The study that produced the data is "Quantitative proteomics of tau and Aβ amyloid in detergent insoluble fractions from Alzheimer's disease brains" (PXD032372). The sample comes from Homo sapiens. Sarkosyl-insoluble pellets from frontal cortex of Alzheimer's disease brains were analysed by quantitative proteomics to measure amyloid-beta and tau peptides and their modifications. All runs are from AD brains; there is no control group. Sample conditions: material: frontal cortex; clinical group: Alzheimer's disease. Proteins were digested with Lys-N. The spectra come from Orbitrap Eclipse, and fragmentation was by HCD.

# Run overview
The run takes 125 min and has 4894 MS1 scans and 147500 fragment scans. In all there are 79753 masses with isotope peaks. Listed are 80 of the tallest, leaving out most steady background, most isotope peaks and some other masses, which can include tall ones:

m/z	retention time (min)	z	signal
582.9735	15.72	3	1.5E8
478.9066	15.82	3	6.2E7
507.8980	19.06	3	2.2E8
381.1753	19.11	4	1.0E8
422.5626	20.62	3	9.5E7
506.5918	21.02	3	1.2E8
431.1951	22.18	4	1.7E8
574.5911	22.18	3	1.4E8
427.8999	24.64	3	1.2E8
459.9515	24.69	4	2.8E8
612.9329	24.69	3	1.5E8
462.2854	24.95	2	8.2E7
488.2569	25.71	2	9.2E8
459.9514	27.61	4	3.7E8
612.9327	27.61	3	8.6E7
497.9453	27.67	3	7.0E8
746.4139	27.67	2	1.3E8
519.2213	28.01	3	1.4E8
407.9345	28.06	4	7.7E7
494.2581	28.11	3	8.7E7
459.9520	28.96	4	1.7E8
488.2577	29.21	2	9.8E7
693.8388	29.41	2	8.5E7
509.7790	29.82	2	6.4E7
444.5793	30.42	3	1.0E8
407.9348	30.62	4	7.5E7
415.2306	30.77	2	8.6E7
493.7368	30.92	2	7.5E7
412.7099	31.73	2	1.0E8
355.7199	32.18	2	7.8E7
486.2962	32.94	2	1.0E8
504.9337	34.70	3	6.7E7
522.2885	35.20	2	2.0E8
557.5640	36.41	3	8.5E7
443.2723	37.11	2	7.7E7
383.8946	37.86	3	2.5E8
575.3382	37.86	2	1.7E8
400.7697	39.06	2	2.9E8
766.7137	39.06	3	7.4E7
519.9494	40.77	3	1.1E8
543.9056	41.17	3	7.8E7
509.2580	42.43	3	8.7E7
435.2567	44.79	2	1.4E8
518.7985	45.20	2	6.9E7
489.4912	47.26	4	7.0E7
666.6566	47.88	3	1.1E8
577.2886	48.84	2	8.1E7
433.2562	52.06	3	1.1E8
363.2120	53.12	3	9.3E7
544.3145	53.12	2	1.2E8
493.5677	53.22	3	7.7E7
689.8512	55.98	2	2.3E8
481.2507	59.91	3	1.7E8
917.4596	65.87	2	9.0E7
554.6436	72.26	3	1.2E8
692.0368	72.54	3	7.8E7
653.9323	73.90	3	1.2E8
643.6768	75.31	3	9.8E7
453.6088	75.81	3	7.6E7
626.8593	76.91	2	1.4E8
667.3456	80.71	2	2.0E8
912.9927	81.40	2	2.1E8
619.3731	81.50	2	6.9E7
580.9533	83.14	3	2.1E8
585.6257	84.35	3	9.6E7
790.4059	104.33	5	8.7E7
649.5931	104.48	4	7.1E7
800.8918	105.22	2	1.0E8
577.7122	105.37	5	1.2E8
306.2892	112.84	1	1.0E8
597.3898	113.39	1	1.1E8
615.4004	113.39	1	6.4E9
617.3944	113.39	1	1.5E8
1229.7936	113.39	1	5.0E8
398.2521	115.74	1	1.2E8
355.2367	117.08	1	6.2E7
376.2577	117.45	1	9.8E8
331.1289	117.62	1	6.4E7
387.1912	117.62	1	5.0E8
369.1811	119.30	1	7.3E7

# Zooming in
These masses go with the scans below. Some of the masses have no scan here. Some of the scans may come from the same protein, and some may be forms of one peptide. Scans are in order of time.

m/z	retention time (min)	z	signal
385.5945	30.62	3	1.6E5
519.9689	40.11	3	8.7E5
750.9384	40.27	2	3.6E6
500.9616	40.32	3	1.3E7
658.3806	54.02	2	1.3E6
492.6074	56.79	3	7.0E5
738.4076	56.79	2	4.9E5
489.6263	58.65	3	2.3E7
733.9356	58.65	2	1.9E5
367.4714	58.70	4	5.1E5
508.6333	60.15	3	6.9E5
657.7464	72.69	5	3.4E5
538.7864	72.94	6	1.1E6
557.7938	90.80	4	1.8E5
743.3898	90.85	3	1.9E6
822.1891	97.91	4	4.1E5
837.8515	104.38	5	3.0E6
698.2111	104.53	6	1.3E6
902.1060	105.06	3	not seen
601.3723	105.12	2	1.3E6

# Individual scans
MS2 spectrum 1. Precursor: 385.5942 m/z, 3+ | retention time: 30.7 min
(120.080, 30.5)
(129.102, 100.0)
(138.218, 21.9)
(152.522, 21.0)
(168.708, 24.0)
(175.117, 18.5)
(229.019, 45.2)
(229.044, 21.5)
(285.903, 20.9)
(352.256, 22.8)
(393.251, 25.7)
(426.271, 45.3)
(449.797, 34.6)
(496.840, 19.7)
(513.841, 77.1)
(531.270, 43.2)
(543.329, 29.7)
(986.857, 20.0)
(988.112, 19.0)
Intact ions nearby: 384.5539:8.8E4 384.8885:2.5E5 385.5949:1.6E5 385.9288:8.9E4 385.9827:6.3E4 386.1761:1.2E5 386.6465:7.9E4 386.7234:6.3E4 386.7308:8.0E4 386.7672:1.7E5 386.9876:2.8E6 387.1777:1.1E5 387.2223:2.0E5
Putative peptide: KKLVELLRR, probability 90%
Protein: Lon protease homolog, mitochondrial (LONP1, P36776)
Peak labels:
| m/z | ion |
|---|---|
| 175.12 | y1 |
| 393.25 | y6^2+ |
| 449.80 | y7^2+ |
| 513.84 | y8^2+ |
| 129.10 | b2^2+ |

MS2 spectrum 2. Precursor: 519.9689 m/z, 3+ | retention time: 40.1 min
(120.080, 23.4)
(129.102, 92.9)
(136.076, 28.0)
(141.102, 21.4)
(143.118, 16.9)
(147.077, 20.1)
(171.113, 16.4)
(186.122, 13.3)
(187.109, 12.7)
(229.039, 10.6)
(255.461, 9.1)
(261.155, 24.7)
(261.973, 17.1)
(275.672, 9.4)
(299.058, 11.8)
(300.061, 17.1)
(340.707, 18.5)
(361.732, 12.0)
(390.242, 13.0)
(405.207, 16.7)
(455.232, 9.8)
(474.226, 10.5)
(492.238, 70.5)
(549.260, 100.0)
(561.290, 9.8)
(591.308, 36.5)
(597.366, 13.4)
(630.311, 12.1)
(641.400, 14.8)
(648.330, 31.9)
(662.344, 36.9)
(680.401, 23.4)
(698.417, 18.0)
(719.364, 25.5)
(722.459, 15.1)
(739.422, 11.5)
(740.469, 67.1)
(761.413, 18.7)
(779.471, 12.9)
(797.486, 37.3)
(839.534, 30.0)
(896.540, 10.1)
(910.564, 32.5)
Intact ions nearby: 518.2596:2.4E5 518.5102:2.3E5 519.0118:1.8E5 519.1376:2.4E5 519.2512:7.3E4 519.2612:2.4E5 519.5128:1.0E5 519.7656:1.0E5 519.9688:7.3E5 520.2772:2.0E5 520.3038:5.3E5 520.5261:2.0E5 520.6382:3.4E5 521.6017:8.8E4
Putative peptide: GKVLQATVVAVGSGSKG, probability 90%
Peak labels:
| m/z | ion |
|---|---|
| 492.24 | y6 |
| 591.31 | y7 |
| 662.34 | y8 |
| 761.41 | y9 |
| 186.12 | b2 |
| 597.37 | b6 |
| 698.42 | b7 |
| 797.49 | b8 |
| 187.11 | y2-NH3 |
| 474.23 | y6-H2O |
| 680.40 | b7-H2O |
| 340.71 | b7-H2O^2+ |
| 779.47 | b8-H2O |
| 390.24 | b8-H2O^2+ |

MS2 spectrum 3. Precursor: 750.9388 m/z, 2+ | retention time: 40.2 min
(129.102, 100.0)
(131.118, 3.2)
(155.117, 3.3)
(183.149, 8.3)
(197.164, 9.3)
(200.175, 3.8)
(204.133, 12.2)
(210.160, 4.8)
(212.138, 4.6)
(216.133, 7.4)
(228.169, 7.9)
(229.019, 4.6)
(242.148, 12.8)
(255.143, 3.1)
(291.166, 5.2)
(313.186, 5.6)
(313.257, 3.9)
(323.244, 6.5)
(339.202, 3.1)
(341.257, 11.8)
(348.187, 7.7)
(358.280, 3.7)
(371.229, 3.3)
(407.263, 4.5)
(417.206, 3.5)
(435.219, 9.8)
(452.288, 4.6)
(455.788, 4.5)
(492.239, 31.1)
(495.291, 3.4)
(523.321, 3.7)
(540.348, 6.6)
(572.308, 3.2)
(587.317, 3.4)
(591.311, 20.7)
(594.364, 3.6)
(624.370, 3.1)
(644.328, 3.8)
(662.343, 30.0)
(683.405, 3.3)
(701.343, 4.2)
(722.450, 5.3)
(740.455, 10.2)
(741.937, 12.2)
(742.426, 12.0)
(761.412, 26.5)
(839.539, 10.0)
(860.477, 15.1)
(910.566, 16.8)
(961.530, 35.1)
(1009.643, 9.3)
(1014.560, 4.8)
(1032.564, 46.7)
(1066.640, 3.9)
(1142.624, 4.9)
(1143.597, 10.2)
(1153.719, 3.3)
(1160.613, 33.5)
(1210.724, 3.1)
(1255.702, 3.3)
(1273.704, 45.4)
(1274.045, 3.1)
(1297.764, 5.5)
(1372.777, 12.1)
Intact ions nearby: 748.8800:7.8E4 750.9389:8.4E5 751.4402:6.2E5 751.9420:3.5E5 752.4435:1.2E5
Compared with scan 2, this peptide measures about 57.02 Da lighter. The peaks in common include scan 2's y6, y7, y8 and y9. Shifted by that mass: that scan's b6 to 540.35 (b5 here), b8 to 740.46 (b7 here).
Putative peptide: KVLQATVVAVGSGSKG, probability 99%
Protein: 10 kDa heat shock protein, mitochondrial (HSPE1, P61604)
Peak labels:
| m/z | ion |
|---|---|
| 204.13 | y2 |
| 291.17 | y3 |
| 348.19 | y4 |
| 435.22 | y5 |
| 492.24 | y6 |
| 591.31 | y7 |
| 662.34 | y8 |
| 761.41 | y9 |
| 860.48 | y10 |
| 961.53 | y11 |
| 1032.56 | y12 |
| 1160.61 | y13 |
| 1273.70 | y14 |
| 1372.78 | y15 |
| 228.17 | b2 |
| 341.26 | b3 |
| 540.35 | b5 |
| 740.46 | b7 |
| 839.54 | b8 |
| 910.57 | b9 |
| 455.79 | b9^2+ |
| 1009.64 | b10 |
| 1210.72 | b13 |
| 417.21 | y5-H2O |
| 644.33 | y8-H2O |
| 1014.56 | y12-H2O |
| 1142.62 | y13-H2O |
| 1143.60 | y13-NH3 |
| 572.31 | y13-NH3^2+ |
| 1255.70 | y14-H2O |
| 210.16 | b2-H2O |
| 323.24 | b3-H2O |
| 452.29 | b4-NH3 |
| 523.32 | b5-NH3 |
| 624.37 | b6-NH3 |
| 722.45 | b7-H2O |
| 200.18 | a2 |
| 313.26 | a3 |
| 741.94 | parent-H2O^2+ |
| 742.43 | parent-NH3^2+ |
| 216.13 | internal-SK |
| 242.15 | internal-LQ |
| 313.19 | internal-LQA |
| 371.23 | internal-ATVV |

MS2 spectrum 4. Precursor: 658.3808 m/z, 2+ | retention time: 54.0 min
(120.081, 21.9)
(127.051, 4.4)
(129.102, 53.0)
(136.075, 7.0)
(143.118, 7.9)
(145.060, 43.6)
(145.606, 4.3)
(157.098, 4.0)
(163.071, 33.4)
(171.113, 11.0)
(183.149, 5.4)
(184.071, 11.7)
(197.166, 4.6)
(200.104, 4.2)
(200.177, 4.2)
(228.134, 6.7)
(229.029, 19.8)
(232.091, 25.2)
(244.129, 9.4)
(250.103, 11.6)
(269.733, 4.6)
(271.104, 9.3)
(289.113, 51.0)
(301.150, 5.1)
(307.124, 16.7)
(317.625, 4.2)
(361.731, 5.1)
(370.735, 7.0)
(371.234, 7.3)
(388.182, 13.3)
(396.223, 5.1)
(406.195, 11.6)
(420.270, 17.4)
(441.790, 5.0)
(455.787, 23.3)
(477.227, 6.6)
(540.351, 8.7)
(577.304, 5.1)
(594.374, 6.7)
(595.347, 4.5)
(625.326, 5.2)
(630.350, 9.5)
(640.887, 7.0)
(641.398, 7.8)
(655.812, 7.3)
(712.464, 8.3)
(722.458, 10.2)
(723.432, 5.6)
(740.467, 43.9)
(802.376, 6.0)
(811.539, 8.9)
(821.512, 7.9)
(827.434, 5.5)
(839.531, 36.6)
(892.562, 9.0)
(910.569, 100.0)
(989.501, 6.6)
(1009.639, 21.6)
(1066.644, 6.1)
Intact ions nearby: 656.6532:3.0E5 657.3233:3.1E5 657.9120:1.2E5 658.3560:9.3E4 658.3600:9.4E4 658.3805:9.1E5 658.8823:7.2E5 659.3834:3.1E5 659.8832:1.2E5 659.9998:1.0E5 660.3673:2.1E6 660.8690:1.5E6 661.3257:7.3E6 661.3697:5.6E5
Against scan 3, this peptide measures about 185.12 Da lighter. Recurring here: that scan's b5, b7, b8, b9, b9^2+ and b10. Shifted by that mass: scan 3's y4 to 163.07 (y2 here), y5 to 250.10 (y3 here), y6 to 307.12 (y4 here), y7 to 406.20 (y5 here), y8 to 477.23 (y6 here).
Putative peptide: KVLQATVVAVGSGS, probability 99%
Protein: 10 kDa heat shock protein, mitochondrial (HSPE1, P61604)
Peak labels:
| m/z | ion |
|---|---|
| 163.07 | y2 |
| 250.10 | y3 |
| 307.12 | y4 |
| 406.20 | y5 |
| 477.23 | y6 |
| 540.35 | b5 |
| 641.40 | b6 |
| 740.47 | b7 |
| 370.74 | b7^2+ |
| 839.53 | b8 |
| 420.27 | b8^2+ |
| 910.57 | b9 |
| 455.79 | b9^2+ |
| 1009.64 | b10 |
| 145.06 | y2-H2O |
| 232.09 | y3-H2O |
| 289.11 | y4-H2O |
| 388.18 | y5-H2O |
| 722.46 | b7-H2O |
| 723.43 | b7-NH3 |
| 361.73 | b7-H2O^2+ |
| 821.51 | b8-H2O |
| 892.56 | b9-H2O |
| 200.18 | a2 |
| 811.54 | a8 |
| 129.10 | internal-VG-CO |
| 143.12 | internal-VA-CO |
| 157.10 | internal-VG |
| 171.11 | internal-VA |
| 200.10 | internal-QA |
| 228.13 | internal-AVG |
| 244.13 | internal-VGS |
| 301.15 | internal-QAT |

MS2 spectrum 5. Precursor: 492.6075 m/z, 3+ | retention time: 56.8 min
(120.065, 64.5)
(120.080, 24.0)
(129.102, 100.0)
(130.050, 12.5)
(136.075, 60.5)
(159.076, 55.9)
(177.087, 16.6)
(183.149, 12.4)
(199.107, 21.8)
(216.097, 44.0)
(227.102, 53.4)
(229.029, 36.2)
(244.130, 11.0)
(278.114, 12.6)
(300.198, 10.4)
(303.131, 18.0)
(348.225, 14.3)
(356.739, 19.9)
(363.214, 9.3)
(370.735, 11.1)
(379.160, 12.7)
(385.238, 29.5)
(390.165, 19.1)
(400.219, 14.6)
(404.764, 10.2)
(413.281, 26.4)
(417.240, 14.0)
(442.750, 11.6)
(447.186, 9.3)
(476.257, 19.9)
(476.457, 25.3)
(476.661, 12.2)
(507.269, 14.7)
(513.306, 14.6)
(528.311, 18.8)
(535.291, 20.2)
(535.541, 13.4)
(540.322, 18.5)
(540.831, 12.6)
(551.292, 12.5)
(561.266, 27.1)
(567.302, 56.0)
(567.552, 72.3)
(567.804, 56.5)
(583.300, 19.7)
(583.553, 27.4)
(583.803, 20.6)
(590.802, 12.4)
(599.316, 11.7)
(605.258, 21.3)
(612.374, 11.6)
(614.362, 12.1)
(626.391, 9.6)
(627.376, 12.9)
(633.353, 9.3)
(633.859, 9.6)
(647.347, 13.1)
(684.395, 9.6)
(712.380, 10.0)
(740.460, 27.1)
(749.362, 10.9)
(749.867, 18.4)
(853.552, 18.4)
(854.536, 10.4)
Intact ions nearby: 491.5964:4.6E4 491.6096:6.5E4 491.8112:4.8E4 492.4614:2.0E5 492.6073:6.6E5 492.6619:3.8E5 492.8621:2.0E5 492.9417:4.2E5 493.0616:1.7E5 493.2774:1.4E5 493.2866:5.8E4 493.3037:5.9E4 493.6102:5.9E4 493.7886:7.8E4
Putative peptide: KVGDKVLLPEYGGT, probability 99%
Protein: 10 kDa heat shock protein, mitochondrial (HSPE1, P61604)
Peak labels:
| m/z | ion |
|---|---|
| 120.07 | y1 |
| 177.09 | y2 |
| 400.22 | b4 |
| 528.31 | b5 |
| 627.38 | b6 |
| 740.46 | b7 |
| 370.74 | b7^2+ |
| 853.55 | b8 |
| 540.32 | b10^2+ |
| 159.08 | y2-H2O |
| 216.10 | y3-H2O |
| 379.16 | y4-H2O |
| 605.26 | y6-H2O |
| 278.11 | internal-YGG |
| 390.17 | internal-PEY |
| 447.19 | internal-PEYG |
| 136.08 | immonium Y |

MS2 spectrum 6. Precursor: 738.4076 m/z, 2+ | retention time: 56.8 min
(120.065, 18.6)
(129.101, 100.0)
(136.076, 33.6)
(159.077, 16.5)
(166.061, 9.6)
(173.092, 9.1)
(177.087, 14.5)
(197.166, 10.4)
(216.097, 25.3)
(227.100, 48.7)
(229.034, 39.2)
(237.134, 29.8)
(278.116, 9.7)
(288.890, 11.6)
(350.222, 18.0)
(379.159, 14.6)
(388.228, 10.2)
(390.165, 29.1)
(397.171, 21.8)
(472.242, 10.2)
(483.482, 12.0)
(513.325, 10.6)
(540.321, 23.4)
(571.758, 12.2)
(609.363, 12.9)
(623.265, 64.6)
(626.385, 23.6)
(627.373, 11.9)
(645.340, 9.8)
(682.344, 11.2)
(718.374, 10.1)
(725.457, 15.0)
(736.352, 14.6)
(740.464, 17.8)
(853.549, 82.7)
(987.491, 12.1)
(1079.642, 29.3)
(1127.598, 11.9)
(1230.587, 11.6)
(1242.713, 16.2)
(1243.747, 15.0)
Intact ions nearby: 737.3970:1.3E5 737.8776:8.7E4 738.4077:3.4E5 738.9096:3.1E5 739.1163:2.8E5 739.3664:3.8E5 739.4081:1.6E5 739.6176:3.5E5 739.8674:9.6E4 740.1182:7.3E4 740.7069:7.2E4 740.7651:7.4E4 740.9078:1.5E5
Same neutral mass as scan 5, in a different charge state and at about the same time. Recurring here: that scan's b7, b8, b10^2+, y1 and y2.
Putative peptide: KVGDKVLLPEYGGT, probability 99%
Protein: 10 kDa heat shock protein, mitochondrial (HSPE1, P61604)
Peak labels:
| m/z | ion |
|---|---|
| 120.07 | y1 |
| 177.09 | y2 |
| 397.17 | y4 |
| 623.27 | y6 |
| 736.35 | y7 |
| 740.46 | b7 |
| 853.55 | b8 |
| 1079.64 | b10 |
| 540.32 | b10^2+ |
| 1242.71 | b11 |
| 159.08 | y2-H2O |
| 216.10 | y3-H2O |
| 379.16 | y4-H2O |
| 227.10 | internal-PE |
| 390.17 | internal-PEY |
| 136.08 | immonium Y |

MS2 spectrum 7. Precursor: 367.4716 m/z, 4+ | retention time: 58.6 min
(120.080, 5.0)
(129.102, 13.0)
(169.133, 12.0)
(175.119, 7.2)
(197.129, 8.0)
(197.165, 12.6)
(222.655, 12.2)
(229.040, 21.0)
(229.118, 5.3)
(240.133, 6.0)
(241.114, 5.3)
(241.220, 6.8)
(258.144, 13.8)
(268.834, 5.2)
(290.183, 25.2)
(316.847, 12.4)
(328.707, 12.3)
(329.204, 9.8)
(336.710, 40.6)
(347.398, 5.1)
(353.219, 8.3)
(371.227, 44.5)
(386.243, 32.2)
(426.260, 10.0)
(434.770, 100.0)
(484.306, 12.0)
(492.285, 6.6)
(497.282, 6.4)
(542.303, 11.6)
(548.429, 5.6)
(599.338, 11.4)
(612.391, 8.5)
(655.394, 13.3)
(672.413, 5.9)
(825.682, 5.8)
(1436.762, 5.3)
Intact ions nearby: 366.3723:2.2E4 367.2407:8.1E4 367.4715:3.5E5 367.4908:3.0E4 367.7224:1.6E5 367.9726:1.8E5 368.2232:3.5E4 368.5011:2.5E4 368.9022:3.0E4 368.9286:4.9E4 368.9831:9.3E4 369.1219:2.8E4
Putative peptide: KEIIDPVLDRIR, probability 99%
Protein: Tubulin alpha-4A chain (TUBA4A, P68366)
Peak labels:
| m/z | ion |
|---|---|
| 175.12 | y1 |
| 222.66 | y3^2+ |
| 672.41 | y5 |
| 336.71 | y5^2+ |
| 386.24 | y6^2+ |
| 434.77 | y7^2+ |
| 290.18 | y7^3+ |
| 492.29 | y8^2+ |
| 258.14 | b2 |
| 371.23 | b3 |
| 484.31 | b4 |
| 599.34 | b5 |
| 542.30 | y4-NH3 |
| 426.26 | y7-NH3^2+ |
| 240.13 | b2-H2O |
| 353.22 | b3-H2O |
| 169.13 | internal-PV-CO |
| 197.13 | internal-PV |
| 229.12 | internal-ID |

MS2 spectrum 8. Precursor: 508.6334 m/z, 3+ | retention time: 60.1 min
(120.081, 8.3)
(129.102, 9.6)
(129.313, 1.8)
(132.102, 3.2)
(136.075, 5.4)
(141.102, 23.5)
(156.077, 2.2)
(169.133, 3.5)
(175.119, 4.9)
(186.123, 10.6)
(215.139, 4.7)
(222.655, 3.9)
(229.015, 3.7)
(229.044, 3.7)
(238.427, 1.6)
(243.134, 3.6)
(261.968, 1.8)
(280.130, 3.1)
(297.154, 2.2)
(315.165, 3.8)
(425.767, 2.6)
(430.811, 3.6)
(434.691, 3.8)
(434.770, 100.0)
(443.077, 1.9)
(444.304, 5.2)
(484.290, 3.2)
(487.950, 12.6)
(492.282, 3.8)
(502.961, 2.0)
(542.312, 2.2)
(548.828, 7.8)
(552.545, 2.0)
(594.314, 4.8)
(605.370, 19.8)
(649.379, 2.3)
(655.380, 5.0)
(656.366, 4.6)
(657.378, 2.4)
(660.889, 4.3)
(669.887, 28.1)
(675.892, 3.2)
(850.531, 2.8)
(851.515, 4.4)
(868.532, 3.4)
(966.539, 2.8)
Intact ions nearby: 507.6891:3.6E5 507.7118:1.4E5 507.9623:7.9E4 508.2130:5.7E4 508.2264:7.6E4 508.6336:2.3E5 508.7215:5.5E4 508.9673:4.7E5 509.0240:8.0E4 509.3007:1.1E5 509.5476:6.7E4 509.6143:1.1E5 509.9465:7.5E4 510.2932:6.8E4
Against scan 7, this peptide measures about 57.02 Da heavier. Recurring here: that scan's y1, y3^2+, y7^2+ and y8^2+. Shifted by that mass: scan 7's b2 to 315.17 (b3 here), b5 to 656.37 (b6 here).
Putative peptide: GKEIIDPVLDRIR, probability 90%
Peak labels:
| m/z | ion |
|---|---|
| 175.12 | y1 |
| 444.30 | y3 |
| 222.66 | y3^2+ |
| 868.53 | y7 |
| 434.77 | y7^2+ |
| 492.28 | y8^2+ |
| 548.83 | y9^2+ |
| 605.37 | y10^2+ |
| 669.89 | y11^2+ |
| 186.12 | b2 |
| 315.17 | b3 |
| 656.37 | b6 |
| 655.38 | y5-NH3 |
| 850.53 | y7-H2O |
| 851.52 | y7-NH3 |
| 425.77 | y7-H2O^2+ |
| 966.54 | y8-NH3 |
| 660.89 | y11-H2O^2+ |
| 297.15 | b3-H2O |
| 502.96 | parent-NH3^3+ |
| 215.14 | internal-EI-CO |
| 243.13 | internal-EI |
| 484.29 | internal-VLDR |

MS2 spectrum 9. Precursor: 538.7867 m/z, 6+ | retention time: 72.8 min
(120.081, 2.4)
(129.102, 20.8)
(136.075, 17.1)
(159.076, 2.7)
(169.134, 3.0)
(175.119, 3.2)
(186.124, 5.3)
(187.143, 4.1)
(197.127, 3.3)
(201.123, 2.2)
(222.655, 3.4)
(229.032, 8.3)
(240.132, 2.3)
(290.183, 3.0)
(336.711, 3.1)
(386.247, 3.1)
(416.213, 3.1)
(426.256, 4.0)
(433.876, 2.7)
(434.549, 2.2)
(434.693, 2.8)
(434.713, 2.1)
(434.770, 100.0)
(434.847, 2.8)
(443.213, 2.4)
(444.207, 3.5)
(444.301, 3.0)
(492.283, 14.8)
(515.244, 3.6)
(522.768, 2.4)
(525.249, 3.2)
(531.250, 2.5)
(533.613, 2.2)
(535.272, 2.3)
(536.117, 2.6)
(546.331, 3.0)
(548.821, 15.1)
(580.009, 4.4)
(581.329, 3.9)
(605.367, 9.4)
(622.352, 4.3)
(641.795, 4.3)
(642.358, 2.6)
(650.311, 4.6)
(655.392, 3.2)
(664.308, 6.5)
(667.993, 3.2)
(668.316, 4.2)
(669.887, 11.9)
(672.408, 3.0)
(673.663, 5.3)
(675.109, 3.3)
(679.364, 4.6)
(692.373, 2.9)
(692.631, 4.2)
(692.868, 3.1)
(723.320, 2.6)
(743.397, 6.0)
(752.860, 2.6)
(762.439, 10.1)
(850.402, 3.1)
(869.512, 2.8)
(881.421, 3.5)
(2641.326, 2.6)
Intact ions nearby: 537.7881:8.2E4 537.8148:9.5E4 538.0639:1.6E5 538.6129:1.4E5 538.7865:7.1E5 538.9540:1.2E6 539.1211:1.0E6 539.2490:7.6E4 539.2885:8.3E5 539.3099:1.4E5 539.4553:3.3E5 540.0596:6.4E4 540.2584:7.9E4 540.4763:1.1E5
Compared with scan 8, the neutral mass is about 1703.80 Da heavier. The peaks in common include scan 8's y1, y3, y3^2+, y7^2+, y8^2+, y9^2+, y10^2+ and y11^2+.
Putative peptide: KEDAANNYARGHYTIGKEIIDPVLDRIR, probability 99%
Protein: Tubulin alpha-4A chain (TUBA4A, P68366)
Peak labels:
| m/z | ion |
|---|---|
| 175.12 | y1 |
| 444.30 | y3 |
| 222.66 | y3^2+ |
| 672.41 | y5 |
| 336.71 | y5^2+ |
| 386.25 | y6^2+ |
| 434.77 | y7^2+ |
| 290.18 | y7^3+ |
| 492.28 | y8^2+ |
| 548.82 | y9^2+ |
| 605.37 | y10^2+ |
| 669.89 | y11^2+ |
| 762.44 | y13^2+ |
| 546.33 | y14^3+ |
| 869.51 | y15^2+ |
| 580.01 | y15^3+ |
| 444.21 | b4 |
| 515.24 | b5 |
| 664.31 | b12^2+ |
| 443.21 | b12^3+ |
| 531.25 | b14^3+ |
| 881.42 | b16^2+ |
| 673.66 | b18^3+ |
| 655.39 | y5-NH3 |
| 426.26 | y7-NH3^2+ |
| 240.13 | b2-H2O |
| 416.21 | a4 |
| 169.13 | internal-PV-CO |
| 186.12 | internal-GK |
| 197.13 | internal-PV |
| 136.08 | immonium Y |

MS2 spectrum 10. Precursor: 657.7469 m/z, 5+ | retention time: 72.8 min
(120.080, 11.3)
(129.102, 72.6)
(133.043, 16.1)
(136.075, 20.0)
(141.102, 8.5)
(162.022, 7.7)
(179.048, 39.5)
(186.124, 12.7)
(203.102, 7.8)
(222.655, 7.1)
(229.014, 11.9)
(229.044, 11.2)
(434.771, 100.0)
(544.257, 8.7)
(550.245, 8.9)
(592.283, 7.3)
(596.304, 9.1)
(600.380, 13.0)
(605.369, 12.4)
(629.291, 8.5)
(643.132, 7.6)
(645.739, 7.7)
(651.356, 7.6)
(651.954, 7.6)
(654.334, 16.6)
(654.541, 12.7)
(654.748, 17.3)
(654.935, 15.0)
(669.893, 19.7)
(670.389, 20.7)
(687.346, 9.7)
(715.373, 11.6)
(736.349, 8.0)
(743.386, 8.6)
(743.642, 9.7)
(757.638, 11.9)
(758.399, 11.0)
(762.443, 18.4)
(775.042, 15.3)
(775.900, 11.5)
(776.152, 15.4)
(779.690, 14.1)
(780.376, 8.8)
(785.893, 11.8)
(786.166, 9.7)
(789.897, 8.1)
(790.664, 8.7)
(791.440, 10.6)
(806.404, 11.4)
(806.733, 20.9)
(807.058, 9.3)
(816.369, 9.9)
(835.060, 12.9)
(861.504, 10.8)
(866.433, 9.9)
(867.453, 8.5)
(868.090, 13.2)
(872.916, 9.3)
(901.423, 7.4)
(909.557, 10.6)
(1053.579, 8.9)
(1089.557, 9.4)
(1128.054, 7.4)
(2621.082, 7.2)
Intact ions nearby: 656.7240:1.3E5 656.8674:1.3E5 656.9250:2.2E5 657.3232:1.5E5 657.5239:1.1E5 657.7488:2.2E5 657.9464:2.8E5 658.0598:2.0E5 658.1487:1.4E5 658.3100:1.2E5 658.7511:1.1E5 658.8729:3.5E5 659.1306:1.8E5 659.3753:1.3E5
Putative peptide: KEDAANNYARGH(cam)YTIGKEIIDPVLDRIR, probability 25% / KEDAANNYARGHYTIGK(cam)EIIDPVLDRIR, probability 5%
The peaks do not settle the modification site.
Protein: Tubulin alpha-4A chain (TUBA4A, P68366), if the peptide is right
Peak labels under the best match:
| m/z | ion |
|---|---|
| 222.66 | y3^2+ |
| 434.77 | y7^2+ |
| 605.37 | y10^2+ |
| 669.89 | y11^2+ |
| 762.44 | y13^2+ |
| 629.29 | b6 |
| 550.25 | b14^3+ |
| 806.40 | b21^3+ |
| 816.37 | b14-NH3^2+ |
| 872.92 | b15-NH3^2+ |
| 901.42 | b16-NH3^2+ |
| 654.33 | parent-NH3^5+ |
| 136.08 | immonium Y |
| 654.54 | parent-NH3^5+ isotope |
| 654.75 | parent-NH3^5+ 2nd isotope |
| 670.39 | y11^2+ isotope |
| 806.73 | b21^3+ isotope |

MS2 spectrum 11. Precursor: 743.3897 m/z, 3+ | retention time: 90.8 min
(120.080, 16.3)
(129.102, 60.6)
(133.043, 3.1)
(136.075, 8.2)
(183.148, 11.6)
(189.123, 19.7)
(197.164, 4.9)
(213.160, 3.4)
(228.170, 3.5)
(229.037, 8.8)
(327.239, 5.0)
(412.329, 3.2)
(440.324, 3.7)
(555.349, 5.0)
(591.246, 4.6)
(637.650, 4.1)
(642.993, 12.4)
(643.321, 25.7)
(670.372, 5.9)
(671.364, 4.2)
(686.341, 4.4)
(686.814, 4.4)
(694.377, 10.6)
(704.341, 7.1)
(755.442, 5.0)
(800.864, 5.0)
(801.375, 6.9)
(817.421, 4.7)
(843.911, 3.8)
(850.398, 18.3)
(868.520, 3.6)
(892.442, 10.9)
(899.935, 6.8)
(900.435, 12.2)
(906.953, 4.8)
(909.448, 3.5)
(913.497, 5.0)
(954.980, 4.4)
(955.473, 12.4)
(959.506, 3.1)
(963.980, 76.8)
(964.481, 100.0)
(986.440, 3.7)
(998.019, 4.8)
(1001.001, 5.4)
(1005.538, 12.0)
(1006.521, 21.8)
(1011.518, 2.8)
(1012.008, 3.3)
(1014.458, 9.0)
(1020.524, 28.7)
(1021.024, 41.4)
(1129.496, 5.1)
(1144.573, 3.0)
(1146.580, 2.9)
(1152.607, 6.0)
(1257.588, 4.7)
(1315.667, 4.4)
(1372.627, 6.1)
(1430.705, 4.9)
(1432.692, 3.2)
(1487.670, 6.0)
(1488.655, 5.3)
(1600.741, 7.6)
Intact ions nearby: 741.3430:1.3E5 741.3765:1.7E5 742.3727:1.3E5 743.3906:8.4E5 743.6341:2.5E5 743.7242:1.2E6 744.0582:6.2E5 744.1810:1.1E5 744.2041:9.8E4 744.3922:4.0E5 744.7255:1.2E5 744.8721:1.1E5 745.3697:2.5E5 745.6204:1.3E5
Putative peptide: KVVLDDKDYFLFRDGDILG, probability 99%
Protein: 10 kDa heat shock protein, mitochondrial (HSPE1, P61604)
Peak labels:
| m/z | ion |
|---|---|
| 189.12 | y2 |
| 892.44 | y8 |
| 1005.54 | y9 |
| 1152.61 | y10 |
| 1315.67 | y11 |
| 1430.71 | y12 |
| 1001.00 | y17^2+ |
| 228.17 | b2 |
| 327.24 | b3 |
| 440.32 | b4 |
| 555.35 | b5 |
| 670.37 | b6 |
| 913.50 | b8 |
| 963.98 | b16^2+ |
| 1020.52 | b17^2+ |
| 954.98 | b16-H2O^2+ |
| 955.47 | b16-NH3^2+ |
| 1011.52 | b17-H2O^2+ |
| 1012.01 | b17-NH3^2+ |
| 412.33 | a4 |
| 120.08 | immonium F |
| 136.08 | immonium Y |
| 964.48 | b16^2+ isotope |
| 1021.02 | b17^2+ isotope |

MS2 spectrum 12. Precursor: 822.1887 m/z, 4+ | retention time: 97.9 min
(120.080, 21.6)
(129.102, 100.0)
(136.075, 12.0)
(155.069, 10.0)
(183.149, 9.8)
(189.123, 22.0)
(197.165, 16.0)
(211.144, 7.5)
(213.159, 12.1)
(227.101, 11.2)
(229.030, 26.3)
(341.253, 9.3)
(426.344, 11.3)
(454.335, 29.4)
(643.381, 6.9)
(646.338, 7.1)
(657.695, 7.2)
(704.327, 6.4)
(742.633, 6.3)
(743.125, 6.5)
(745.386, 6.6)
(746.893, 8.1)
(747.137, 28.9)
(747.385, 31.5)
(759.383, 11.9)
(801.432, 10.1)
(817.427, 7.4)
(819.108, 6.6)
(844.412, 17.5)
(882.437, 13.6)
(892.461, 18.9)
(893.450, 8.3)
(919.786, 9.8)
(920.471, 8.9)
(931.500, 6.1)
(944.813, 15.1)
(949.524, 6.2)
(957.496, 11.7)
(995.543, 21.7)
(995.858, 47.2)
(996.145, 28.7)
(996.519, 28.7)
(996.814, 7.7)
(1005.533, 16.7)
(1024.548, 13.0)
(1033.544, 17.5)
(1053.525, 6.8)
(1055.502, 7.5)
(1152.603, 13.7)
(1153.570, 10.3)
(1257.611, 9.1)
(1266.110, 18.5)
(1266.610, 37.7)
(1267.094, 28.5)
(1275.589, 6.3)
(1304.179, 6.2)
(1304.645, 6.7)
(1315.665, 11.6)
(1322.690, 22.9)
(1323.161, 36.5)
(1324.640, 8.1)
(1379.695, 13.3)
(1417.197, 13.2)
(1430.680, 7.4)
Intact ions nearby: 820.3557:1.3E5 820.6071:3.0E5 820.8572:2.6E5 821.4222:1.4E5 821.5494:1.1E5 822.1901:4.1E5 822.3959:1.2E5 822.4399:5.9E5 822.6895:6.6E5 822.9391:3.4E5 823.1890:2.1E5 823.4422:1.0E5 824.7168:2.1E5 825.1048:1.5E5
Compared with scan 11, the neutral mass is about 1057.58 Da heavier. The peaks in common include scan 11's y2, y8, y9, y10, y11 and y12.
Putative peptide: KVLLPEYGGTKVVLDDKDYFLFRDGDILG, probability 90%
Protein: 10 kDa heat shock protein, mitochondrial (HSPE1, P61604)
Peak labels:
| m/z | ion |
|---|---|
| 189.12 | y2 |
| 745.39 | y7 |
| 892.46 | y8 |
| 1005.53 | y9 |
| 1152.60 | y10 |
| 1315.67 | y11 |
| 1430.68 | y12 |
| 944.81 | y25^3+ |
| 341.25 | b3 |
| 454.34 | b4 |
| 643.38 | b12^2+ |
| 657.70 | b18^3+ |
| 211.14 | b2-NH3 |
| 426.34 | a4 |
| 120.08 | immonium F |
| 136.08 | immonium Y |

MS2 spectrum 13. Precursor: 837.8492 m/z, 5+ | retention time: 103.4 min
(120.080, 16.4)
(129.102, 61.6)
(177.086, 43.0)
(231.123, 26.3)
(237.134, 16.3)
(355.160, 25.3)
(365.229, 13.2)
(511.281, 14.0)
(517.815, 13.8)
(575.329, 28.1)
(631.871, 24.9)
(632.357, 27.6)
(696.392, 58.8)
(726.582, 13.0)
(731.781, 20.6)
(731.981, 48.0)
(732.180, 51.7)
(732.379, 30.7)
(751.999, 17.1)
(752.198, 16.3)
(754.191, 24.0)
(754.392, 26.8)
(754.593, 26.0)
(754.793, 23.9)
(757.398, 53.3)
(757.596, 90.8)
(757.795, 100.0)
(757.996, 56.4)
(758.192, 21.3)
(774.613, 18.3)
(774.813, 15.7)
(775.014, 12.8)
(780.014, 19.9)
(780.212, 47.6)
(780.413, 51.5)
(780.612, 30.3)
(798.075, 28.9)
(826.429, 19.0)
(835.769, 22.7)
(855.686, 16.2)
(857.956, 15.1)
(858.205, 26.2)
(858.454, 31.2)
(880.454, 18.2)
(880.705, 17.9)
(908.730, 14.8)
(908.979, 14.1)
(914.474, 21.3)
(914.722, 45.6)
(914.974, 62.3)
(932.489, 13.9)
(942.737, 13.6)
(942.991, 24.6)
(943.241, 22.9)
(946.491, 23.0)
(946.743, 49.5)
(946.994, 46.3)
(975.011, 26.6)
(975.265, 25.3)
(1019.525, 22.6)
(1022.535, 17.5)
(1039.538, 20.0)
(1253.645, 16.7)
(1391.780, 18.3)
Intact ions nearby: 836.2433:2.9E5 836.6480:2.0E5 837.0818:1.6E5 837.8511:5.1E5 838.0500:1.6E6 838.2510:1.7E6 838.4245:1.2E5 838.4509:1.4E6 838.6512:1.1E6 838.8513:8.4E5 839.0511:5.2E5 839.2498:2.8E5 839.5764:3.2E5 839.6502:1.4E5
Putative peptide: KHVPRAVFVDLEPTVIDEIRN(deam)GPYRQLFHPEQLITG, probability 40%
Protein: Tubulin alpha-4A chain (TUBA4A, P68366), if the peptide is right
Peak labels:
| m/z | ion |
|---|---|
| 177.09 | y2 |
| 365.23 | b3 |
| 517.82 | b9^2+ |
| 575.33 | b10^2+ |
| 631.87 | b11^2+ |
| 1391.78 | b12 |
| 696.39 | b12^2+ |
| 120.08 | immonium F |

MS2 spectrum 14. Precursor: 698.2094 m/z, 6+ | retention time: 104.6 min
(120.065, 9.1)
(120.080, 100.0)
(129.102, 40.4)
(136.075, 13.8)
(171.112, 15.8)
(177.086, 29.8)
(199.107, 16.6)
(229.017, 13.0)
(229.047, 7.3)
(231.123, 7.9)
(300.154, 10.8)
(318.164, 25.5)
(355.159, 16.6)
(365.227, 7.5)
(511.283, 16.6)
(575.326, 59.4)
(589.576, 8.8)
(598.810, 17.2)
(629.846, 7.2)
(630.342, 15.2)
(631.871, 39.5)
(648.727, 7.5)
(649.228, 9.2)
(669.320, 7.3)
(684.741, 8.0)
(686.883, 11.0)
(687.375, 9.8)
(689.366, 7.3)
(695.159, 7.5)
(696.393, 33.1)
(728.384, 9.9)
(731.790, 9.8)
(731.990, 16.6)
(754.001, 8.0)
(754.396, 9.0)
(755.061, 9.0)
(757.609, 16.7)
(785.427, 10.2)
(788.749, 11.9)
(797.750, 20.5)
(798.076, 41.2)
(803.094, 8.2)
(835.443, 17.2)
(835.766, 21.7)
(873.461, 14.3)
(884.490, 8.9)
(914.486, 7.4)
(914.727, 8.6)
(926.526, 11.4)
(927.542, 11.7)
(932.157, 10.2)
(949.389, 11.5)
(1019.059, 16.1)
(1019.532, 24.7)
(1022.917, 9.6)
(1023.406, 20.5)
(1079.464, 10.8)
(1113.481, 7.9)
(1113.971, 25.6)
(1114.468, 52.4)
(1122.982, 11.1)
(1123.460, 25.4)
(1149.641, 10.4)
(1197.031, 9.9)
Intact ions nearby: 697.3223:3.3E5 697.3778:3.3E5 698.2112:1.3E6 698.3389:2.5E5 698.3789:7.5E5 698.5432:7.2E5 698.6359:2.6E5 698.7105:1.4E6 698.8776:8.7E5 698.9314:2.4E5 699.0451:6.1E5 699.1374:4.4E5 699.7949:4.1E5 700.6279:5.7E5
Putative peptide: KHVPRAVFVDLEPTVIDEIRNGPYRQLFHPEQLITG, probability 60%
Protein: Tubulin alpha-4A chain (TUBA4A, P68366), if the peptide is right
Peak labels:
| m/z | ion |
|---|---|
| 177.09 | y2 |
| 365.23 | b3 |
| 1149.64 | b10 |
| 575.33 | b10^2+ |
| 631.87 | b11^2+ |
| 696.39 | b12^2+ |
| 687.38 | b12-H2O^2+ |
| 355.16 | internal-PEQ |
| 120.08 | immonium F |
| 136.08 | immonium Y |

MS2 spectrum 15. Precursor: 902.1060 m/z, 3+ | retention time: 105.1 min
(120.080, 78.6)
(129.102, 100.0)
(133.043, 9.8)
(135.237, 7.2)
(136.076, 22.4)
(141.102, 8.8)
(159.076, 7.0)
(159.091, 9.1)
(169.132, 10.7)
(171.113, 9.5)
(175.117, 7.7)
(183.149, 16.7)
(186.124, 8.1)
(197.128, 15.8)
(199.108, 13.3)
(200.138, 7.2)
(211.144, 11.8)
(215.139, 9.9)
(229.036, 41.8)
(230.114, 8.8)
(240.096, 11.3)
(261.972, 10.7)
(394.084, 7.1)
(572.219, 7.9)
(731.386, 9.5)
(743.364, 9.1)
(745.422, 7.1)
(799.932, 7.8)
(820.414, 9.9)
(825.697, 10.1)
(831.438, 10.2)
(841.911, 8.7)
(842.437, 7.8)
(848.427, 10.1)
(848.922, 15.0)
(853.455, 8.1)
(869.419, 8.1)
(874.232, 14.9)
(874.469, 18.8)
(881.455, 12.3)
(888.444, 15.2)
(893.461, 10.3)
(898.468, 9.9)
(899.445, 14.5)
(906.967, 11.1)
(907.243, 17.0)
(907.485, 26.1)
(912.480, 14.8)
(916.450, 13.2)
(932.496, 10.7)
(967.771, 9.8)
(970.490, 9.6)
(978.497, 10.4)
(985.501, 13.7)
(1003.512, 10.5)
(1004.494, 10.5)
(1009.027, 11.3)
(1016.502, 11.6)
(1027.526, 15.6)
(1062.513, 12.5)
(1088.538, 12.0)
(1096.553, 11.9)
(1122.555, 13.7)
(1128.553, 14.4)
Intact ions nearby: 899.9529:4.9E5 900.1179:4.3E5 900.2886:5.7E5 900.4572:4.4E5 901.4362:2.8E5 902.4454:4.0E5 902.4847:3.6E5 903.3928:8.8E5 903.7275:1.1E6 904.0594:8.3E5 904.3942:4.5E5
Putative peptide: none found

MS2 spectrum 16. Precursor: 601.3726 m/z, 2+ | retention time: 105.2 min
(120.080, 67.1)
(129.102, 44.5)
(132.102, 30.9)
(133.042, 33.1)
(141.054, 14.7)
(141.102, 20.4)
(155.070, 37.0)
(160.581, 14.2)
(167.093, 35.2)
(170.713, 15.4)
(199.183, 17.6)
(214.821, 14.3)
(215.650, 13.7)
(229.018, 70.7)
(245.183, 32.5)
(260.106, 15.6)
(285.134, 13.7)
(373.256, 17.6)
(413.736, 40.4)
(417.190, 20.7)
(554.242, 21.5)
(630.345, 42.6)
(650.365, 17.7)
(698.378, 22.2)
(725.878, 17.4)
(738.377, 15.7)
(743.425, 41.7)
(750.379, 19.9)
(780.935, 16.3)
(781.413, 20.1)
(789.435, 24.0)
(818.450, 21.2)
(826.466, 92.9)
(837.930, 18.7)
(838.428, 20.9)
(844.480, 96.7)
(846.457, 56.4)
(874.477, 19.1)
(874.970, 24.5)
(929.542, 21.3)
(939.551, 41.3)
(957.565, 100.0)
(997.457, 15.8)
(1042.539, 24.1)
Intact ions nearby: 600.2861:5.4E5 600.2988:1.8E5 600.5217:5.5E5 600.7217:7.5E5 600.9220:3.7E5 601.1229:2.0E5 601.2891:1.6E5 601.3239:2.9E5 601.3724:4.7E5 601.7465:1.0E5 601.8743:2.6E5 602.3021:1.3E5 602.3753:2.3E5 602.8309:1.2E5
Putative peptide: KLSSDVLTLLI, probability 99%
Protein: Lon protease homolog, mitochondrial (LONP1, P36776)
Peak labels:
| m/z | ion |
|---|---|
| 132.10 | y1 |
| 245.18 | y2 |
| 630.35 | b6 |
| 743.43 | b7 |
| 844.48 | b8 |
| 957.57 | b9 |
| 826.47 | b8-H2O |
| 413.74 | b8-H2O^2+ |
| 939.55 | b9-H2O |

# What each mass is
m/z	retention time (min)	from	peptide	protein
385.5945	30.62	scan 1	KKLVELLRR	LONP1
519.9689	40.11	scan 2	GKVLQATVVAVGSGSKG	-
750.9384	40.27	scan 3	KVLQATVVAVGSGSKG	HSPE1
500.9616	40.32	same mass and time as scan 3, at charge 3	KVLQATVVAVGSGSKG	HSPE1
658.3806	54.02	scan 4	KVLQATVVAVGSGS	HSPE1
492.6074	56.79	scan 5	KVGDKVLLPEYGGT	HSPE1
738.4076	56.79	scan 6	KVGDKVLLPEYGGT	HSPE1
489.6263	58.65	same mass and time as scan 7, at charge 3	KEIIDPVLDRIR	TUBA4A
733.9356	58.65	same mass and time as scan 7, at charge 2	KEIIDPVLDRIR	TUBA4A
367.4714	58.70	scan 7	KEIIDPVLDRIR	TUBA4A
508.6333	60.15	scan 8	GKEIIDPVLDRIR	-
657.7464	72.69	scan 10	KEDAANNYARGH(cam)YTIGKEIIDPVLDRIR (only a guess)	TUBA4A, if the peptide is right
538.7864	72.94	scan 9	KEDAANNYARGHYTIGKEIIDPVLDRIR	TUBA4A
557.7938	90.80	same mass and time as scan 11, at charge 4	KVVLDDKDYFLFRDGDILG	HSPE1
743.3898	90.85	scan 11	KVVLDDKDYFLFRDGDILG	HSPE1
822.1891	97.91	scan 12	KVLLPEYGGTKVVLDDKDYFLFRDGDILG	HSPE1
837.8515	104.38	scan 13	KHVPRAVFVDLEPTVIDEIRN(deam)GPYRQLFHPEQLITG (only a guess)	TUBA4A, if the peptide is right
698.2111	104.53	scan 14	KHVPRAVFVDLEPTVIDEIRNGPYRQLFHPEQLITG (uncertain)	TUBA4A, if the peptide is right
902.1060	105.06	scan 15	unknown	-
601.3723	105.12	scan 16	KLSSDVLTLLI	LONP1

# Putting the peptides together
- Scans 1 and 16: 2 peptides of Lon protease homolog, mitochondrial (LONP1, P36776). These scans cover residues 147-155 and 690-700 of its 959 residues.
- Scans 3, 4, 5, 6, 11 and 12: 5 peptides of 10 kDa heat shock protein, mitochondrial (HSPE1, P61604). These scans cover residues 40-55 and 66-98 of its 102 residues.
- Scans 7 and 9: 2 peptides of Tubulin alpha-4A chain (TUBA4A, P68366). These scans cover residues 96-123 of its 448 residues. Scans 10, 13 and 14 may belong here too.